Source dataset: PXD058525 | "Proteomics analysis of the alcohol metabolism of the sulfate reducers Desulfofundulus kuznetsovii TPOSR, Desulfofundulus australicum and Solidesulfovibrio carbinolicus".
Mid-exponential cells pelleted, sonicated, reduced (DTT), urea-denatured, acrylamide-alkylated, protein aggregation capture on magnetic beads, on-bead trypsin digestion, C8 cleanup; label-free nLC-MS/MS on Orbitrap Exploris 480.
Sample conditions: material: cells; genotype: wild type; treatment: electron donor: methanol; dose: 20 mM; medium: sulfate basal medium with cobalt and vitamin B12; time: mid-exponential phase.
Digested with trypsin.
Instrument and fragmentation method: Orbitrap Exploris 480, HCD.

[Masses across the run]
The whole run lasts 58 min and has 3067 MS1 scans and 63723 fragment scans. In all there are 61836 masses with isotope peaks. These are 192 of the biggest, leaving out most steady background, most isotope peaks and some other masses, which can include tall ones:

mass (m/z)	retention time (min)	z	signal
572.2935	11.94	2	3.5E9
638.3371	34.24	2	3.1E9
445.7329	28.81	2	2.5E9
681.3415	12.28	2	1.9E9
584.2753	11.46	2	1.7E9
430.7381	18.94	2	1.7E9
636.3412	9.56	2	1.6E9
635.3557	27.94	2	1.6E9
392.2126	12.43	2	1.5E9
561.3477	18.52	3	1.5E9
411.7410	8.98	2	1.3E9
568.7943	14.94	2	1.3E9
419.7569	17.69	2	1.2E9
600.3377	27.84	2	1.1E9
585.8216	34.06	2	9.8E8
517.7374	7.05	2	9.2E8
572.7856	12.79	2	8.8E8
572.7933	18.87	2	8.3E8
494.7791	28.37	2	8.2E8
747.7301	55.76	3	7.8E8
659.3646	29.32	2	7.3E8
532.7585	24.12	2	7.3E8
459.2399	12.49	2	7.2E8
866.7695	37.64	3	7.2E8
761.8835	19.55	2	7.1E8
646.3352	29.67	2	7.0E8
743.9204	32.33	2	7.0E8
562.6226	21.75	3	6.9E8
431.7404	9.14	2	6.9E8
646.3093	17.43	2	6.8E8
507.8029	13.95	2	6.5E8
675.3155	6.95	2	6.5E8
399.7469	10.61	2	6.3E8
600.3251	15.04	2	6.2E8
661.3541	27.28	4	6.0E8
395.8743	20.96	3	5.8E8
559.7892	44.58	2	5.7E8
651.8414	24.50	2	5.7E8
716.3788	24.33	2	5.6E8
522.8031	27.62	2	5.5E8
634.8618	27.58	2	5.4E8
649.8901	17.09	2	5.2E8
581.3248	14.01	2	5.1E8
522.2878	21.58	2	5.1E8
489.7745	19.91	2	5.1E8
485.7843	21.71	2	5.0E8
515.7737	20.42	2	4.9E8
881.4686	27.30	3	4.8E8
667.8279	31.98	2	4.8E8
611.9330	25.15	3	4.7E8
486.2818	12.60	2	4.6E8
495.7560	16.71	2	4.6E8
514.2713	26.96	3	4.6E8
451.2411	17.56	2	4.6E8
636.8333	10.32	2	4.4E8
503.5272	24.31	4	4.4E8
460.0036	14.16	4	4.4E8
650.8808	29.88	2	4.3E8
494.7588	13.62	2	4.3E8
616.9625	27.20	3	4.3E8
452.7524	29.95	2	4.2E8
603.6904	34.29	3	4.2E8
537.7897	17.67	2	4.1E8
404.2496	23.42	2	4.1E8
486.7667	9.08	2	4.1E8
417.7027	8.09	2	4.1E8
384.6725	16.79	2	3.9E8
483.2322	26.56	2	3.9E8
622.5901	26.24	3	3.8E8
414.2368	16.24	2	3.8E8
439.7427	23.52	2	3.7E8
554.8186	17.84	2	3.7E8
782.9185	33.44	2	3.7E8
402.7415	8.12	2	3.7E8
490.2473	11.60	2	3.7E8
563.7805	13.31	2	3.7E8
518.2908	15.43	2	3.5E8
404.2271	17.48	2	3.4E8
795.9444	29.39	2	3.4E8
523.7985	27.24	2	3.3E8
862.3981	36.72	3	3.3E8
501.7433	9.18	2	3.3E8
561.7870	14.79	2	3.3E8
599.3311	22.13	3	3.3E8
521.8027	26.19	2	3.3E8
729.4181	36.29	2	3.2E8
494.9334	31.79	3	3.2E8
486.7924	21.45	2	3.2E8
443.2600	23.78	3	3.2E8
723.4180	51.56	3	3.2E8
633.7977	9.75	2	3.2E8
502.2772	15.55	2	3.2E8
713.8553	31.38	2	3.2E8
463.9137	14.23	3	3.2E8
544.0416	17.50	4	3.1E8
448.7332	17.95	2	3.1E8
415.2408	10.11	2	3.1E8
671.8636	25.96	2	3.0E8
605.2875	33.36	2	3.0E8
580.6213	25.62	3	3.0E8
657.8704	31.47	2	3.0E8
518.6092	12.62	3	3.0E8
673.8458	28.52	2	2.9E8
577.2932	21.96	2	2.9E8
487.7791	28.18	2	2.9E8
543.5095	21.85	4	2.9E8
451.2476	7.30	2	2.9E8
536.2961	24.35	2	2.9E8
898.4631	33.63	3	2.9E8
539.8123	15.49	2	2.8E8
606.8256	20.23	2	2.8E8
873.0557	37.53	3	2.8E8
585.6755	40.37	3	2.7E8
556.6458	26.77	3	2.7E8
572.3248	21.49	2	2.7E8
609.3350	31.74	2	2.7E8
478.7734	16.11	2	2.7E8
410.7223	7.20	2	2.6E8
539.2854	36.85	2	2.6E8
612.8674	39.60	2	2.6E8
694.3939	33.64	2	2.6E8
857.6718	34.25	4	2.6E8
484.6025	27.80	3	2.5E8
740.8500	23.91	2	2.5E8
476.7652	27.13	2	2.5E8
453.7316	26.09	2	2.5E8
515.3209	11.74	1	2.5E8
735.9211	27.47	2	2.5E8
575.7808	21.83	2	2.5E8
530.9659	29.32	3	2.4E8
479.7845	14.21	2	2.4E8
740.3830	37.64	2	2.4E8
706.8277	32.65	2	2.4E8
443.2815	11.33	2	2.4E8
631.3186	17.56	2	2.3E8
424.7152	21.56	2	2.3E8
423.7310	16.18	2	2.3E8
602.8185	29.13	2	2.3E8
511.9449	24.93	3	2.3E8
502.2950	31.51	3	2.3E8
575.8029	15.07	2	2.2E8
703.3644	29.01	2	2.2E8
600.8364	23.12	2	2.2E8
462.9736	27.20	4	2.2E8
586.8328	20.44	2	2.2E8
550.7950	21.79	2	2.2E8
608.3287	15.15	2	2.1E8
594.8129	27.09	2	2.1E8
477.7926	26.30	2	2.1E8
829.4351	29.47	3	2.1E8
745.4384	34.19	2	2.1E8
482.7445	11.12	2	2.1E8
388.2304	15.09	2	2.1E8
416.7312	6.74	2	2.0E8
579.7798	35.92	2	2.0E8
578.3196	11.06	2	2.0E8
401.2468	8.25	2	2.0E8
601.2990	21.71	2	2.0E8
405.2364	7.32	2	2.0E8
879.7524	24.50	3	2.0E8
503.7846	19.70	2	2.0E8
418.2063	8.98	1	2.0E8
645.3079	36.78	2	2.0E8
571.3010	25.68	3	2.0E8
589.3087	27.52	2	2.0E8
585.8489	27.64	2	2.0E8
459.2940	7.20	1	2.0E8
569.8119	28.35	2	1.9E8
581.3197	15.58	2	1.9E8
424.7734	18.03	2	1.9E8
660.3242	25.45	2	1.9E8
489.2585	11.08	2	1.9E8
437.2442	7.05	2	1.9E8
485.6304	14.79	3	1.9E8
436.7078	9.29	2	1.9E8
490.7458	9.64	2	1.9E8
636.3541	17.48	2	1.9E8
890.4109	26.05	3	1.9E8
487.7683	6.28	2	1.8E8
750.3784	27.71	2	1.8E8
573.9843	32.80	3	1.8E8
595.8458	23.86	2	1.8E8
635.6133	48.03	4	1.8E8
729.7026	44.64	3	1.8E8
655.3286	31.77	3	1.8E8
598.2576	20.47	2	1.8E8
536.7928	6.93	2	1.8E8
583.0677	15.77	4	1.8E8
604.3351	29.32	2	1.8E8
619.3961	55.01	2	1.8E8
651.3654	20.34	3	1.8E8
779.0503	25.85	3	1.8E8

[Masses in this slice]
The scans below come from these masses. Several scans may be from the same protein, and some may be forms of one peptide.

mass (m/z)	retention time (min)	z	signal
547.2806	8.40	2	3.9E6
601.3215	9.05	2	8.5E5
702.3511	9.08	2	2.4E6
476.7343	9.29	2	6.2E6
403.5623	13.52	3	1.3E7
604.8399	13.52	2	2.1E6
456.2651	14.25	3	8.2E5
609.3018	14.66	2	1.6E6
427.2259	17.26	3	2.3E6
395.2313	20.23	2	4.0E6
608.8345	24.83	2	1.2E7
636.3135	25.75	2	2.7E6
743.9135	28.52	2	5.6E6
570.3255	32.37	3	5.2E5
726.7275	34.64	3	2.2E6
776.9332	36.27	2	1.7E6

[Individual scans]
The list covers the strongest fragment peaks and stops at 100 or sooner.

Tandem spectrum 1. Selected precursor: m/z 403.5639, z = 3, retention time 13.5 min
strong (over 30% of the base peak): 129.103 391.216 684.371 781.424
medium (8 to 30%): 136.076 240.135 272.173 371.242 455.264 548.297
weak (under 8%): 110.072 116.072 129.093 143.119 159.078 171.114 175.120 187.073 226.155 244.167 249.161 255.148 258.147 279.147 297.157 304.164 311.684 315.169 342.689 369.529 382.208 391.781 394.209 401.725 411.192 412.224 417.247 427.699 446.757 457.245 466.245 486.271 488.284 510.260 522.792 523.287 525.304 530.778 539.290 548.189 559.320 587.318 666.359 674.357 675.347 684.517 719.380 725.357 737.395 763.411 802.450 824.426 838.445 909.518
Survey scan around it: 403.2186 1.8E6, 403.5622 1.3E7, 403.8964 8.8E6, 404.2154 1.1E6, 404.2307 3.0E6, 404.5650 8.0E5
Labelled peaks: 175.120 y1, 272.173 y2, 371.242 y3, 486.271 y4, 587.318 y5, 684.371 y6, 342.689 y6^2, 781.424 y7, 391.216 y7^2, 909.518 y8, 455.264 y8^2, 548.297 y10^2, 171.114 b2, 525.304 b5, 311.684 b6^2, 255.148 y2-NH3, 666.359 y6-H2O, 763.411 y7-H2O, 382.208 y7-H2O^2, 539.290 y10-H2O^2, 143.119 a2, 159.078 int. GE-CO, 187.073 int. GE, 226.155 int. KP, 240.135 int. EK-H2O, 258.147 int. EK, 297.157 int. GEK-H2O, 315.169 int. GEK, 411.192 int. PPTD, 412.224 int. GEKP, 510.260 int. PPTDV
Ranking:
- IGEKPPTDVPR - high
Likely co-fragmented peptide: YIEKDAALER/3 at m/z 403.22, with 304.164 y2, 417.247 y3, 488.284 y4, 559.320 y5, 802.450 y7

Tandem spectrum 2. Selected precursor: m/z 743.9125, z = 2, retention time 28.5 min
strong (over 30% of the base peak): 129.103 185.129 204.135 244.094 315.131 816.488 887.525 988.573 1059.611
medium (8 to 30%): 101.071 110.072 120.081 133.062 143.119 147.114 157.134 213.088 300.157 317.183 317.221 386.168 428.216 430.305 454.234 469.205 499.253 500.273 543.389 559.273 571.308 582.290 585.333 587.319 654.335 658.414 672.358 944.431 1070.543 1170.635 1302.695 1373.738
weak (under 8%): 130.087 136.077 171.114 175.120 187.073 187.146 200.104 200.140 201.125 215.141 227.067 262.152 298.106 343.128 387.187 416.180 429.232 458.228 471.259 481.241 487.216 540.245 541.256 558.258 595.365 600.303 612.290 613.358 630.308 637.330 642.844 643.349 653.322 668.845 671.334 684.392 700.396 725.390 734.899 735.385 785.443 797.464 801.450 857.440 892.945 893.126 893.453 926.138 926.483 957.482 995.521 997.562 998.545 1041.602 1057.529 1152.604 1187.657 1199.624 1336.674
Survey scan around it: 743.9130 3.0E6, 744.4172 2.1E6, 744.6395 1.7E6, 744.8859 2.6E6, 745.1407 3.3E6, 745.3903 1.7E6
Labelled peaks: 147.114 y1, 204.135 y2, 317.221 y3, 430.305 y4, 543.389 y5, 658.414 y6, 816.488 y8, 887.525 y9, 988.573 y10, 1059.611 y11, 1302.695 y13, 1373.738 y14, 185.129 b2, 300.157 b3, 428.216 b4, 499.253 b5, 600.303 b6, 671.334 b7, 944.431 b10, 1057.529 b11, 129.103 y1-H2O, 130.087 y1-NH3, 1041.602 y11-H2O, 1170.635 y12-NH3, 585.333 y12-H2O^2, 642.844 y13-H2O^2, 481.241 b5-H2O, 582.290 b6-H2O, 1152.604 b12-H2O, 157.134 a2, 471.259 a5, 643.349 a7, 143.119 int. IG-CO, 171.114 int. IG, 187.073 int. AD, 200.104 int. QA, 244.094 int. DQ, 315.131 int. ADQ, 386.168 int. ADQA, 387.187 int. ASDI, 416.180 int. DQAT, 101.071 Imm-Q
Ranking:
- IADQATAASDILIGK - high

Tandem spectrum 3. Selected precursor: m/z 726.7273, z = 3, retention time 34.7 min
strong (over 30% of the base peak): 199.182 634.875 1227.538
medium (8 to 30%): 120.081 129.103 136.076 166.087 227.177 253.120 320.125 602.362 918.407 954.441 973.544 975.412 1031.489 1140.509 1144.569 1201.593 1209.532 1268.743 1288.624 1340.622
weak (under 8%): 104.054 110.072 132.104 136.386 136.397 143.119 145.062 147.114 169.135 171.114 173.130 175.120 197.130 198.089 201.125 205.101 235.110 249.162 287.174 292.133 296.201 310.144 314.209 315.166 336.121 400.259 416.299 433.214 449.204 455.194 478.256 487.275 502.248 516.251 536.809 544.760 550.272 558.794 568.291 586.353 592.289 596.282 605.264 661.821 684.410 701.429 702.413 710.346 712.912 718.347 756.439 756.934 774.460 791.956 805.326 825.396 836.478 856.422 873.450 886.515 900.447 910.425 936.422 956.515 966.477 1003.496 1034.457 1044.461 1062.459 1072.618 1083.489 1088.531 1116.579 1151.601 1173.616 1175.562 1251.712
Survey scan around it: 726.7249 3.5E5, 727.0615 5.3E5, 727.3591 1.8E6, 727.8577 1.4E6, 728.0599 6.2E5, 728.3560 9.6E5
Labelled peaks: 175.120 y1, 416.299 y3, 602.362 y5, 701.429 y6, 886.515 y8, 973.544 y9, 487.275 y9^2, 1072.618 y10, 536.809 y10^2, 586.353 y11^2, 1268.743 y12, 634.875 y12^2, 684.410 y13^2, 712.912 y14^2, 756.439 y15^2, 791.956 y16^2, 205.101 b2, 320.125 b3, 596.282 b5, 910.425 b9, 956.515 y9-NH3, 1251.712 y12-NH3, 1088.531 b11-H2O, 292.133 a3, 315.166 int. ASGV, 336.121 int. GDY, 449.204 int. GDYL, 120.081 Imm-F, 136.076 Imm-Y
Ranking:
- FGDYLASGVPVVSNAVGEIKR - high
Likely co-fragmented peptide: LLSGEERDMLGSF/2 at m/z 727.36, with 166.087 y1, 227.177 b2, 253.120 y2, 310.144 y3, 314.209 b3, 825.396 y7, 900.447 b8, 954.441 y8, 1031.489 b9, 1083.489 y9, 1140.509 y10, 1144.569 b10, 1201.593 b11, 1227.538 y11, 1288.624 b12, 1340.622 y12

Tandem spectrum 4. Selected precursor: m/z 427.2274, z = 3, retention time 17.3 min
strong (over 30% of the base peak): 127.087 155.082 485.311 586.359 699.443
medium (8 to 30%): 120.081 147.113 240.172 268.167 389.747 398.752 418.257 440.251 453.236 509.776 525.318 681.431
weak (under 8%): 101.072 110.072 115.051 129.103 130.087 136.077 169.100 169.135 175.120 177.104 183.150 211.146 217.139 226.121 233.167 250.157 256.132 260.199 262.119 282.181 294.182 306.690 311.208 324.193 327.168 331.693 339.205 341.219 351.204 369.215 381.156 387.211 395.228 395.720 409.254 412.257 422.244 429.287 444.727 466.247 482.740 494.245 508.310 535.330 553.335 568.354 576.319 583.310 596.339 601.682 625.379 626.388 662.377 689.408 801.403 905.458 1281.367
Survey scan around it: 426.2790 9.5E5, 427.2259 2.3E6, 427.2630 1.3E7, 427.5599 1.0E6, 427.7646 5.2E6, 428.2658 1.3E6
Labelled peaks: 175.120 y1, 525.318 y5, 662.377 y6, 331.693 y6^2, 395.720 y7^2, 905.458 y8, 453.236 y8^2, 509.776 y9^2, 583.310 y10^2, 115.051 b2, 262.119 b3, 387.211 y7-NH3^2, 444.727 y8-NH3^2, 101.072 Imm-Q, 110.072 Imm-H, 120.081 Imm-F
Ranking:
- GGFIDQHPGPVR - fairly high
Likely co-fragmented peptide: GPLTGPAIK/2 at m/z 427.26, with 147.113 y1, 155.082 b2, 260.199 y2, 268.167 b3, 369.215 b4, 485.311 y5, 586.359 y6, 699.443 y7

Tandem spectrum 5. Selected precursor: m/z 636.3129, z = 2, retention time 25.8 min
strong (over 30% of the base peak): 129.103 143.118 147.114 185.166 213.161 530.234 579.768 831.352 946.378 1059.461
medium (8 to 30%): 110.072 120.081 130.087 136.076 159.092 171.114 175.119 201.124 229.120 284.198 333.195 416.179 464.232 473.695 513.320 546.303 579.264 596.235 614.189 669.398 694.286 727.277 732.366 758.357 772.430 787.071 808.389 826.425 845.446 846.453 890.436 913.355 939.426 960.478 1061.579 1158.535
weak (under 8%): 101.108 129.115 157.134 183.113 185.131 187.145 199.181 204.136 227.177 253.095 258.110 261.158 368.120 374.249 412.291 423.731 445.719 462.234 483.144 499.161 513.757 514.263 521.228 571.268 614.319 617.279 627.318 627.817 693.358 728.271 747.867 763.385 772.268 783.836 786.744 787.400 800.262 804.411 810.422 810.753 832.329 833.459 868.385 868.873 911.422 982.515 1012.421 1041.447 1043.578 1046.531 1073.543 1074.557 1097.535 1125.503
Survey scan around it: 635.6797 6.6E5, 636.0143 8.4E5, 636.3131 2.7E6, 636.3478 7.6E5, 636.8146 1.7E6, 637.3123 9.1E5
Labelled peaks: 147.114 y1, 333.195 y2, 464.232 y3, 579.264 y4, 694.286 y5, 831.352 y6, 416.179 y6^2, 946.378 y7, 473.695 y7^2, 1059.461 y8, 530.234 y8^2, 1158.535 y9, 579.768 y9^2, 213.161 b2, 693.358 b6, 808.389 b7, 939.426 b8, 1125.503 b9, 129.103 y1-H2O, 130.087 y1-NH3, 1041.447 y8-H2O, 521.228 y8-H2O^2, 185.166 a2, 201.124 int. LD-CO, 229.120 int. LD, 253.095 int. DH, 368.120 int. DHD, 499.161 int. HDDM, 101.108 Imm-K, 110.072 Imm-H, 159.092 Imm-W
Ranking:
- IVLDHDDMWK - high
Likely co-fragmented peptide: KAVIGEAYLDLGEGDKAR/3 at m/z 635.68, with 175.119 y1, 412.291 b4, 546.303 y5, 669.398 b7, 732.366 y7, 845.446 y8, 960.478 y9

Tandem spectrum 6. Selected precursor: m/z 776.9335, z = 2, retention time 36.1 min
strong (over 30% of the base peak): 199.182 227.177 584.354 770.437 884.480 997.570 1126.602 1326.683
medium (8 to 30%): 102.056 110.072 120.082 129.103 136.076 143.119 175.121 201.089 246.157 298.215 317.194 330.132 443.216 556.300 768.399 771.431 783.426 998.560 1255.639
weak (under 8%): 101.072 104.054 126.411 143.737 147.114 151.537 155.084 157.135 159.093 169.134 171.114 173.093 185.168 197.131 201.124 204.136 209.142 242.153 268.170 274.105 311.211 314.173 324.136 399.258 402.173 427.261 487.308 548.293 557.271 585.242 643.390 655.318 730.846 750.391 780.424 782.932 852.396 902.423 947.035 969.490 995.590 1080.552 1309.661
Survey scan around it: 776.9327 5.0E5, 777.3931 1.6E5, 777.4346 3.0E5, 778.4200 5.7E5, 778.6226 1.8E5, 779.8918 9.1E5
Labelled peaks: 175.121 y1, 246.157 y2, 317.194 y3, 487.308 y5, 584.354 y6, 770.437 y7, 884.480 y8, 997.570 y9, 1126.602 y10, 1255.639 y11, 1326.683 y12, 227.177 b2, 298.215 b3, 427.261 b4, 556.300 b5, 783.426 b7, 969.490 b8, 1309.661 y12-NH3, 199.182 a2, 143.119 int. AV-CO, 171.114 int. AV, 173.093 int. AE-CO, 201.089 int. AE, 242.153 int. AVA, 314.173 int. IAE, 330.132 int. AEE, 443.216 int. IAEE, 102.056 Imm-E, 159.093 Imm-W
Ranking:
- LIAEELNWPAVAAR - high

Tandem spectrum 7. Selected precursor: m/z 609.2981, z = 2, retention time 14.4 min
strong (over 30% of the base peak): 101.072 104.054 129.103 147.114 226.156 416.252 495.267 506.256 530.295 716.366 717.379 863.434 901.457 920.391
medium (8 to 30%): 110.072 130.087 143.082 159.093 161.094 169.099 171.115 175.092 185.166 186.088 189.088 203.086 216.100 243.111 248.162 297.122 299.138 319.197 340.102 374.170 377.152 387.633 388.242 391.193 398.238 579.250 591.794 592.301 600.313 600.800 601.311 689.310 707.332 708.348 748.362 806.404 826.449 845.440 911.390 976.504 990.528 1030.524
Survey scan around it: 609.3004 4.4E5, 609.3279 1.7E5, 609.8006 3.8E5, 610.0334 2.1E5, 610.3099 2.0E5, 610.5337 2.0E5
Labelled peaks: 147.114 y1, 248.162 y2, 319.197 y3, 416.252 y4, 530.295 y5, 901.457 y8, 189.088 b2, 374.170 b4, 129.103 y1-H2O, 130.087 y1-NH3, 398.238 y4-H2O, 506.256 y9-H2O^2, 299.138 b3-H2O, 161.094 a2, 101.072 Imm-Q, 159.093 Imm-W
Ranking:
- TSQGQWNPATK - fairly high

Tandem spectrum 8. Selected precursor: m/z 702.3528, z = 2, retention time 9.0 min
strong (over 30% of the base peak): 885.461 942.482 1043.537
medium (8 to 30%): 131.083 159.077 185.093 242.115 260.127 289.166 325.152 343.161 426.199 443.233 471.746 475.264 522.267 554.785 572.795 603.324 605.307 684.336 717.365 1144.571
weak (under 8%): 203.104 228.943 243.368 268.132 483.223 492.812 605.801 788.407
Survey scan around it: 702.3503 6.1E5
Labelled peaks: 289.166 y2, 475.264 y4, 603.324 y5, 717.365 y6, 788.407 y7, 885.461 y8, 443.233 y8^2, 942.482 y9, 471.746 y9^2, 1043.537 y10, 522.267 y10^2, 1144.571 y11, 572.795 y11^2, 159.077 b2, 260.127 b3, 242.115 b3-H2O, 343.161 b4-H2O, 131.083 a2, 185.093 int. TT-H2O, 203.104 int. TT
Ranking:
- SATTTGPANQSVNR - high

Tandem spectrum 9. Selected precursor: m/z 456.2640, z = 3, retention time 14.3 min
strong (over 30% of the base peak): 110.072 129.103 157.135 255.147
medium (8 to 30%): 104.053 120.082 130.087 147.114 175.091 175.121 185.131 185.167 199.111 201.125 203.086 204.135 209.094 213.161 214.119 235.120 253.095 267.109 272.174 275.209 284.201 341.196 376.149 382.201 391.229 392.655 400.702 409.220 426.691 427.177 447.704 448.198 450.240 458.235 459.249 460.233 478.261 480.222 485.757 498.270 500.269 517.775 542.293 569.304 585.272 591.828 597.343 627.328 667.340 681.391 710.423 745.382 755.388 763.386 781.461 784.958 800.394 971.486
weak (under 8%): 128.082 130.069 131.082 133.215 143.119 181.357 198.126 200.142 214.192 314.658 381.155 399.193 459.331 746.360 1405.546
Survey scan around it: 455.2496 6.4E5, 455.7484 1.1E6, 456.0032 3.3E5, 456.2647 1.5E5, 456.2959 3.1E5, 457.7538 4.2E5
Labelled peaks: 147.114 y1, 275.209 y2, 800.394 y7, 400.702 y7^2, 450.240 y8^2, 485.757 y9^2, 542.293 y10^2, 591.828 y11^2, 185.131 b2, 284.201 b3, 129.103 y1-H2O, 130.087 y1-NH3, 157.135 a2, 110.072 Imm-H
Ranking:
- AIVLAVSHDADKK - high

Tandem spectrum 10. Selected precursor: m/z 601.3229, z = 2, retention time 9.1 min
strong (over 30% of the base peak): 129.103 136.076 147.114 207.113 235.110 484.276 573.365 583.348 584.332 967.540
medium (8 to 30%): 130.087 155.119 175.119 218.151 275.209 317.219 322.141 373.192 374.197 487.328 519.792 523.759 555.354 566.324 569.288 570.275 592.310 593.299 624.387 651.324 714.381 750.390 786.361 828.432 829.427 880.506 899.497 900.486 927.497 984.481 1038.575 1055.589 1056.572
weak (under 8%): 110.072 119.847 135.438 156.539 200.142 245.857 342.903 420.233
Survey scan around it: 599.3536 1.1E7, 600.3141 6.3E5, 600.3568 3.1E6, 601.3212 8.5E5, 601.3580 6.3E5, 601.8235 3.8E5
Labelled peaks: 147.114 y1, 218.151 y2, 317.219 y3, 487.328 y5, 624.387 y6, 880.506 y9, 967.540 y10, 484.276 y10^2, 1038.575 y11, 519.792 y11^2, 235.110 b2, 322.141 b3, 786.361 b8, 129.103 y1-H2O, 130.087 y1-NH3, 200.142 y2-H2O, 207.113 a2, 110.072 Imm-H, 136.076 Imm-Y
Ranking:
- YASGAQHAVVAK - high
Likely co-fragmented peptide: LRSEIDNVKK/2 at m/z 601.35, with 275.209 y2, 714.381 b6, 828.432 b7, 927.497 b8, 1055.589 b9

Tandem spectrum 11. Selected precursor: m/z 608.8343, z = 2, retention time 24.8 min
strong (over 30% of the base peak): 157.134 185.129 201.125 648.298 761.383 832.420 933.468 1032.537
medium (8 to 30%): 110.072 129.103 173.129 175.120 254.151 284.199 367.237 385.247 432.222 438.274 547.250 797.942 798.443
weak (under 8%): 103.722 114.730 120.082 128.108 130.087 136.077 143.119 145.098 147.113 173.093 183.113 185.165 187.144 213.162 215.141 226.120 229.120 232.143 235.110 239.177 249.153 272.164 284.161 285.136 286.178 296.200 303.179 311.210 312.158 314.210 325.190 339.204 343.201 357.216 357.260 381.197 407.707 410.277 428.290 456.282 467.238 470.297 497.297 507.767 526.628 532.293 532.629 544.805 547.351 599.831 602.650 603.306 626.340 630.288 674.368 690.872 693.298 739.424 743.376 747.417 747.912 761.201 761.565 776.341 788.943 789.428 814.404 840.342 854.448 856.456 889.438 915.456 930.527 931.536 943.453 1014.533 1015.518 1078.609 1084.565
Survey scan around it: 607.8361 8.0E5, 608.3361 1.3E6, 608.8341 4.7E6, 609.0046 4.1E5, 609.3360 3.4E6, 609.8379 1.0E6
Labelled peaks: 175.120 y1, 232.143 y2, 303.179 y3, 432.222 y4, 547.250 y5, 648.298 y6, 761.383 y7, 381.197 y7^2, 832.420 y8, 933.468 y9, 467.238 y9^2, 1032.537 y10, 185.129 b2, 284.199 b3, 385.247 b4, 456.282 b5, 630.288 y6-H2O, 743.376 y7-H2O, 814.404 y8-H2O, 407.707 y8-H2O^2, 915.456 y9-H2O, 1014.533 y10-H2O, 1015.518 y10-NH3, 507.767 y10-H2O^2, 367.237 b4-H2O, 438.274 b5-H2O, 157.134 a2, 428.290 a5, 599.831 precursor-H2O^2, 145.098 int. TA-CO, 173.093 int. TA, 173.129 int. VT-CO, 183.113 int. VT-H2O, 185.165 int. IV-CO, 187.144 int. LT-CO, 201.125 int. VT, 213.162 int. IV, 215.141 int. LT, 254.151 int. VTA-H2O, 272.164 int. VTA, 286.178 int. TAL, 296.200 int. IVT-H2O, 314.210 int. IVT
Ranking:
- AIVTALTDEAGR - high
Likely co-fragmented peptide: DLTIERLQDIEHGKR/3 at m/z 608.33, with 229.120 b2, 497.297 y4, 626.340 y5, 739.424 y6, 854.448 y7, 1084.565 b9

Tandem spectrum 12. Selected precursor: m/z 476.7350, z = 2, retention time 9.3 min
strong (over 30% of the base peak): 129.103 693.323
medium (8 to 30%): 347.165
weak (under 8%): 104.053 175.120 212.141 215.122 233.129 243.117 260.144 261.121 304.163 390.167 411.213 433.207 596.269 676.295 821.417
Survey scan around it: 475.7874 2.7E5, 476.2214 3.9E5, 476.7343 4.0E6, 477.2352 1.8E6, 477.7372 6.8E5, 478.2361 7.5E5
Labelled peaks: 175.120 y1, 304.163 y2, 433.207 y3, 596.269 y4, 693.323 y5, 347.165 y5^2, 821.417 y6, 411.213 y6^2, 260.144 b2, 676.295 y5-NH3, 243.117 b2-NH3, 390.167 int. PYE, 104.053 Imm-M
Ranking:
- MKPYEER - high

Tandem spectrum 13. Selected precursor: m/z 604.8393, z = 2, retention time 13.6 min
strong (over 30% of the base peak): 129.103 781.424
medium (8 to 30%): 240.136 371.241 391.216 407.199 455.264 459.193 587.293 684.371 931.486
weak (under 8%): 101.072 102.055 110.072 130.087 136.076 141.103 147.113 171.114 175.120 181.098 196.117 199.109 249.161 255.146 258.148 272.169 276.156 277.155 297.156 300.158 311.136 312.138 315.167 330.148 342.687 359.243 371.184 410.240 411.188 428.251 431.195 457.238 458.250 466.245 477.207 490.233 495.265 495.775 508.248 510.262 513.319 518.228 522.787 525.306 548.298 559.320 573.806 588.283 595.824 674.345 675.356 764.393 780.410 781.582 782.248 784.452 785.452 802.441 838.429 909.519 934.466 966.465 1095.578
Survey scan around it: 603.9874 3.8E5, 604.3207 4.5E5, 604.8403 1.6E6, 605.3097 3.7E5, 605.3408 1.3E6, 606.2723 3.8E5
The same neutral mass as scan 1, in a different charge state and at about the same time. The peaks in common include scan 1's y3, y6, y6^2, y7, y7^2, y8, y8^2 and y10^2.
Labelled peaks: 175.120 y1, 272.169 y2, 371.241 y3, 684.371 y6, 342.687 y6^2, 781.424 y7, 391.216 y7^2, 909.519 y8, 455.264 y8^2, 1095.578 y10, 548.298 y10^2, 171.114 b2, 300.158 b3, 428.251 b4, 525.306 b5, 838.429 b8, 255.146 y2-NH3, 764.393 y7-NH3, 410.240 b4-H2O, 595.824 precursor-H2O^2, 181.098 int. PT-H2O, 199.109 int. PT, 240.136 int. EK-H2O, 258.148 int. EK, 297.156 int. GEK-H2O, 315.167 int. GEK, 411.188 int. PPTD, 510.262 int. PPTDV, 102.055 Imm-E
Ranking:
- IGEKPPTDVPR - high

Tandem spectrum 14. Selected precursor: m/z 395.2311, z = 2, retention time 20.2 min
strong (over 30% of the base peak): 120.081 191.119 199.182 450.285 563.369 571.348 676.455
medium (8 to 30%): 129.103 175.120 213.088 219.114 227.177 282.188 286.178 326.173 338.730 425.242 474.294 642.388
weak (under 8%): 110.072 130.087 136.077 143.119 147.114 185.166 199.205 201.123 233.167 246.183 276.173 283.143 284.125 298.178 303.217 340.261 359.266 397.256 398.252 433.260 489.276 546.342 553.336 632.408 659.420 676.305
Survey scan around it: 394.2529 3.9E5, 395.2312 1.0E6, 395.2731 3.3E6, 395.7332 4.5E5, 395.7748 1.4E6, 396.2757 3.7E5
Labelled peaks: 147.114 y1, 246.183 y2, 359.266 y3, 474.294 y4, 571.348 y5, 286.178 y5^2, 642.388 y6, 219.114 b2, 129.103 y1-H2O, 130.087 y1-NH3, 553.336 y5-H2O, 191.119 a2, 213.088 int. PD, 284.125 int. APD, 326.173 int. PDI, 425.242 int. PDIV, 120.081 Imm-F
Ranking:
- FAPDIVK - high

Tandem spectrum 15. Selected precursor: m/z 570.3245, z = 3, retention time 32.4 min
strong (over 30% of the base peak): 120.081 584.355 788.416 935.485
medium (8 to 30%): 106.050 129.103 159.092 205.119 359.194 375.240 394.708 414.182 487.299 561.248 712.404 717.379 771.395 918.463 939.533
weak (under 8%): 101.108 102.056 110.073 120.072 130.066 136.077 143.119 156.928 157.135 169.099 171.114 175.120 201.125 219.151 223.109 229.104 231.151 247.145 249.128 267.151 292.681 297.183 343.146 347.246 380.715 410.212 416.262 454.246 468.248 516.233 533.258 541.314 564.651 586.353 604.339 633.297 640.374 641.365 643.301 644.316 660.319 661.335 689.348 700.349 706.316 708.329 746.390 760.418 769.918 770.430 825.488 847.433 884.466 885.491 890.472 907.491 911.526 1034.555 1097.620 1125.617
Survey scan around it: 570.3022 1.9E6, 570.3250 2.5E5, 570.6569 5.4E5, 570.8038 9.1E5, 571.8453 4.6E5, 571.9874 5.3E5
Relative to scan 6, this peptide measures about 156.10 Da heavier. Recurring here: that scan's y1, y5, y6, y7 and y8. Moved by the same mass: scan 6's b5 to 712.404 (b6 here), b7 to 939.533 (b8 here).
Labelled peaks: 175.120 y1, 416.262 y4, 487.299 y5, 584.355 y6, 292.681 y6^2, 770.430 y7, 884.466 y8, 712.404 b6, 825.488 b7, 939.533 b8, 1125.617 b9, 219.151 b4-NH3^2, 1097.620 a9, 564.651 precursor-NH3^3, 454.246 int. WPAV, 102.056 Imm-E, 159.092 Imm-W
Ranking:
- RLIAEELNWPAVAAR - high

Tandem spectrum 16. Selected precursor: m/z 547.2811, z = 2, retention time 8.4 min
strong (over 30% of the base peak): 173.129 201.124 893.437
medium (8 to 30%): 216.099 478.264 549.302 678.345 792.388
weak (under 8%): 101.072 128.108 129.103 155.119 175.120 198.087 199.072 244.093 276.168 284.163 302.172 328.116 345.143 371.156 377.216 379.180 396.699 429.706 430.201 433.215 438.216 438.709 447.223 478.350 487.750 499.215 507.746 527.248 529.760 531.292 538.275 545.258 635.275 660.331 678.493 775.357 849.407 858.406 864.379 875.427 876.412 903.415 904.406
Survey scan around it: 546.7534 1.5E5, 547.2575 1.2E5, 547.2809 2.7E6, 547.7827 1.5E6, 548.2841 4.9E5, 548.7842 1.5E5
Labelled peaks: 175.120 y1, 276.168 y2, 377.216 y3, 478.264 y4, 549.302 y5, 678.345 y6, 792.388 y7, 396.699 y7^2, 893.437 y8, 447.223 y8^2, 201.124 b2, 302.172 b3, 545.258 b5, 531.292 y5-H2O, 660.331 y6-H2O, 775.357 y7-NH3, 875.427 y8-H2O, 876.412 y8-NH3, 438.216 y8-H2O^2, 438.709 y8-NH3^2, 487.750 y9-H2O^2, 284.163 b3-H2O, 527.248 b5-H2O, 173.129 a2, 538.275 precursor-H2O^2, 198.087 int. TN-H2O, 216.099 int. TN, 244.093 int. NE, 345.143 int. TNE
Ranking:
- TVTNEATTTR - high

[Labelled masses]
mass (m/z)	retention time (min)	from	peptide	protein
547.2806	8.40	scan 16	TVTNEATTTR	Uncharacterized protein (A0A4P6HNA9)
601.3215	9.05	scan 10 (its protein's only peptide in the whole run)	YASGAQHAVVAK	N-acetyltransferase domain-containing protein (A0A4P6HN63) (rests on one peptide)
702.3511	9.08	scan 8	SATTTGPANQSVNR	Uncharacterized protein (A0A4P6HNA9)
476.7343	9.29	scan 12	MKPYEER	Glycosyl transferase (A0A4P6HHF6)
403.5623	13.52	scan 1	IGEKPPTDVPR	Glycosyl transferase (A0A4P6HHF6)
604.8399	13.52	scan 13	IGEKPPTDVPR	Glycosyl transferase (A0A4P6HHF6)
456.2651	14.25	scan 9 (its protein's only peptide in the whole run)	AIVLAVSHDADKK	histidine kinase (A0A4P6HRS2) (rests on one peptide)
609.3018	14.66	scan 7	TSQGQWNPATK	Uncharacterized protein (A0A4P6HNA9)
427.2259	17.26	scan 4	GGFIDQHPGPVR	Glycosyl transferase (A0A4P6HHF6)
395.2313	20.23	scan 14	FAPDIVK	Glycosyl transferase (A0A4P6HHF6)
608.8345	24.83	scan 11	AIVTALTDEAGR	Glycosyl transferase (A0A4P6HHF6)
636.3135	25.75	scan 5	IVLDHDDMWK	Glycosyl transferase (A0A4P6HHF6)
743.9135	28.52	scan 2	IADQATAASDILIGK	Glycosyl transferase (A0A4P6HHF6)
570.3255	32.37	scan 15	RLIAEELNWPAVAAR	Glycosyl transferase (A0A4P6HHF6)
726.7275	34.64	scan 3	FGDYLASGVPVVSNAVGEIKR	Glycosyl transferase (A0A4P6HHF6)
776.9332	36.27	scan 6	LIAEELNWPAVAAR	Glycosyl transferase (A0A4P6HHF6)

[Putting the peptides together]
- Scans 1, 2, 3, 4, 5, 6, 11, 12, 13, 14 and 15: 10 peptides of Glycosyl transferase (C3Y92_01140, A0A4P6HHF6, Solidesulfovibrio carbinolicus). These scans cover residues 116-137, 150-164, 253-277, 303-323, 345-356 and 365-379 of its 390 residues.
- Scans 7, 8 and 16: 3 peptides of Uncharacterized protein (C3Y92_16315, A0A4P6HNA9, Solidesulfovibrio carbinolicus). These scans cover residues 42-51 and 59-83 of its 109 residues.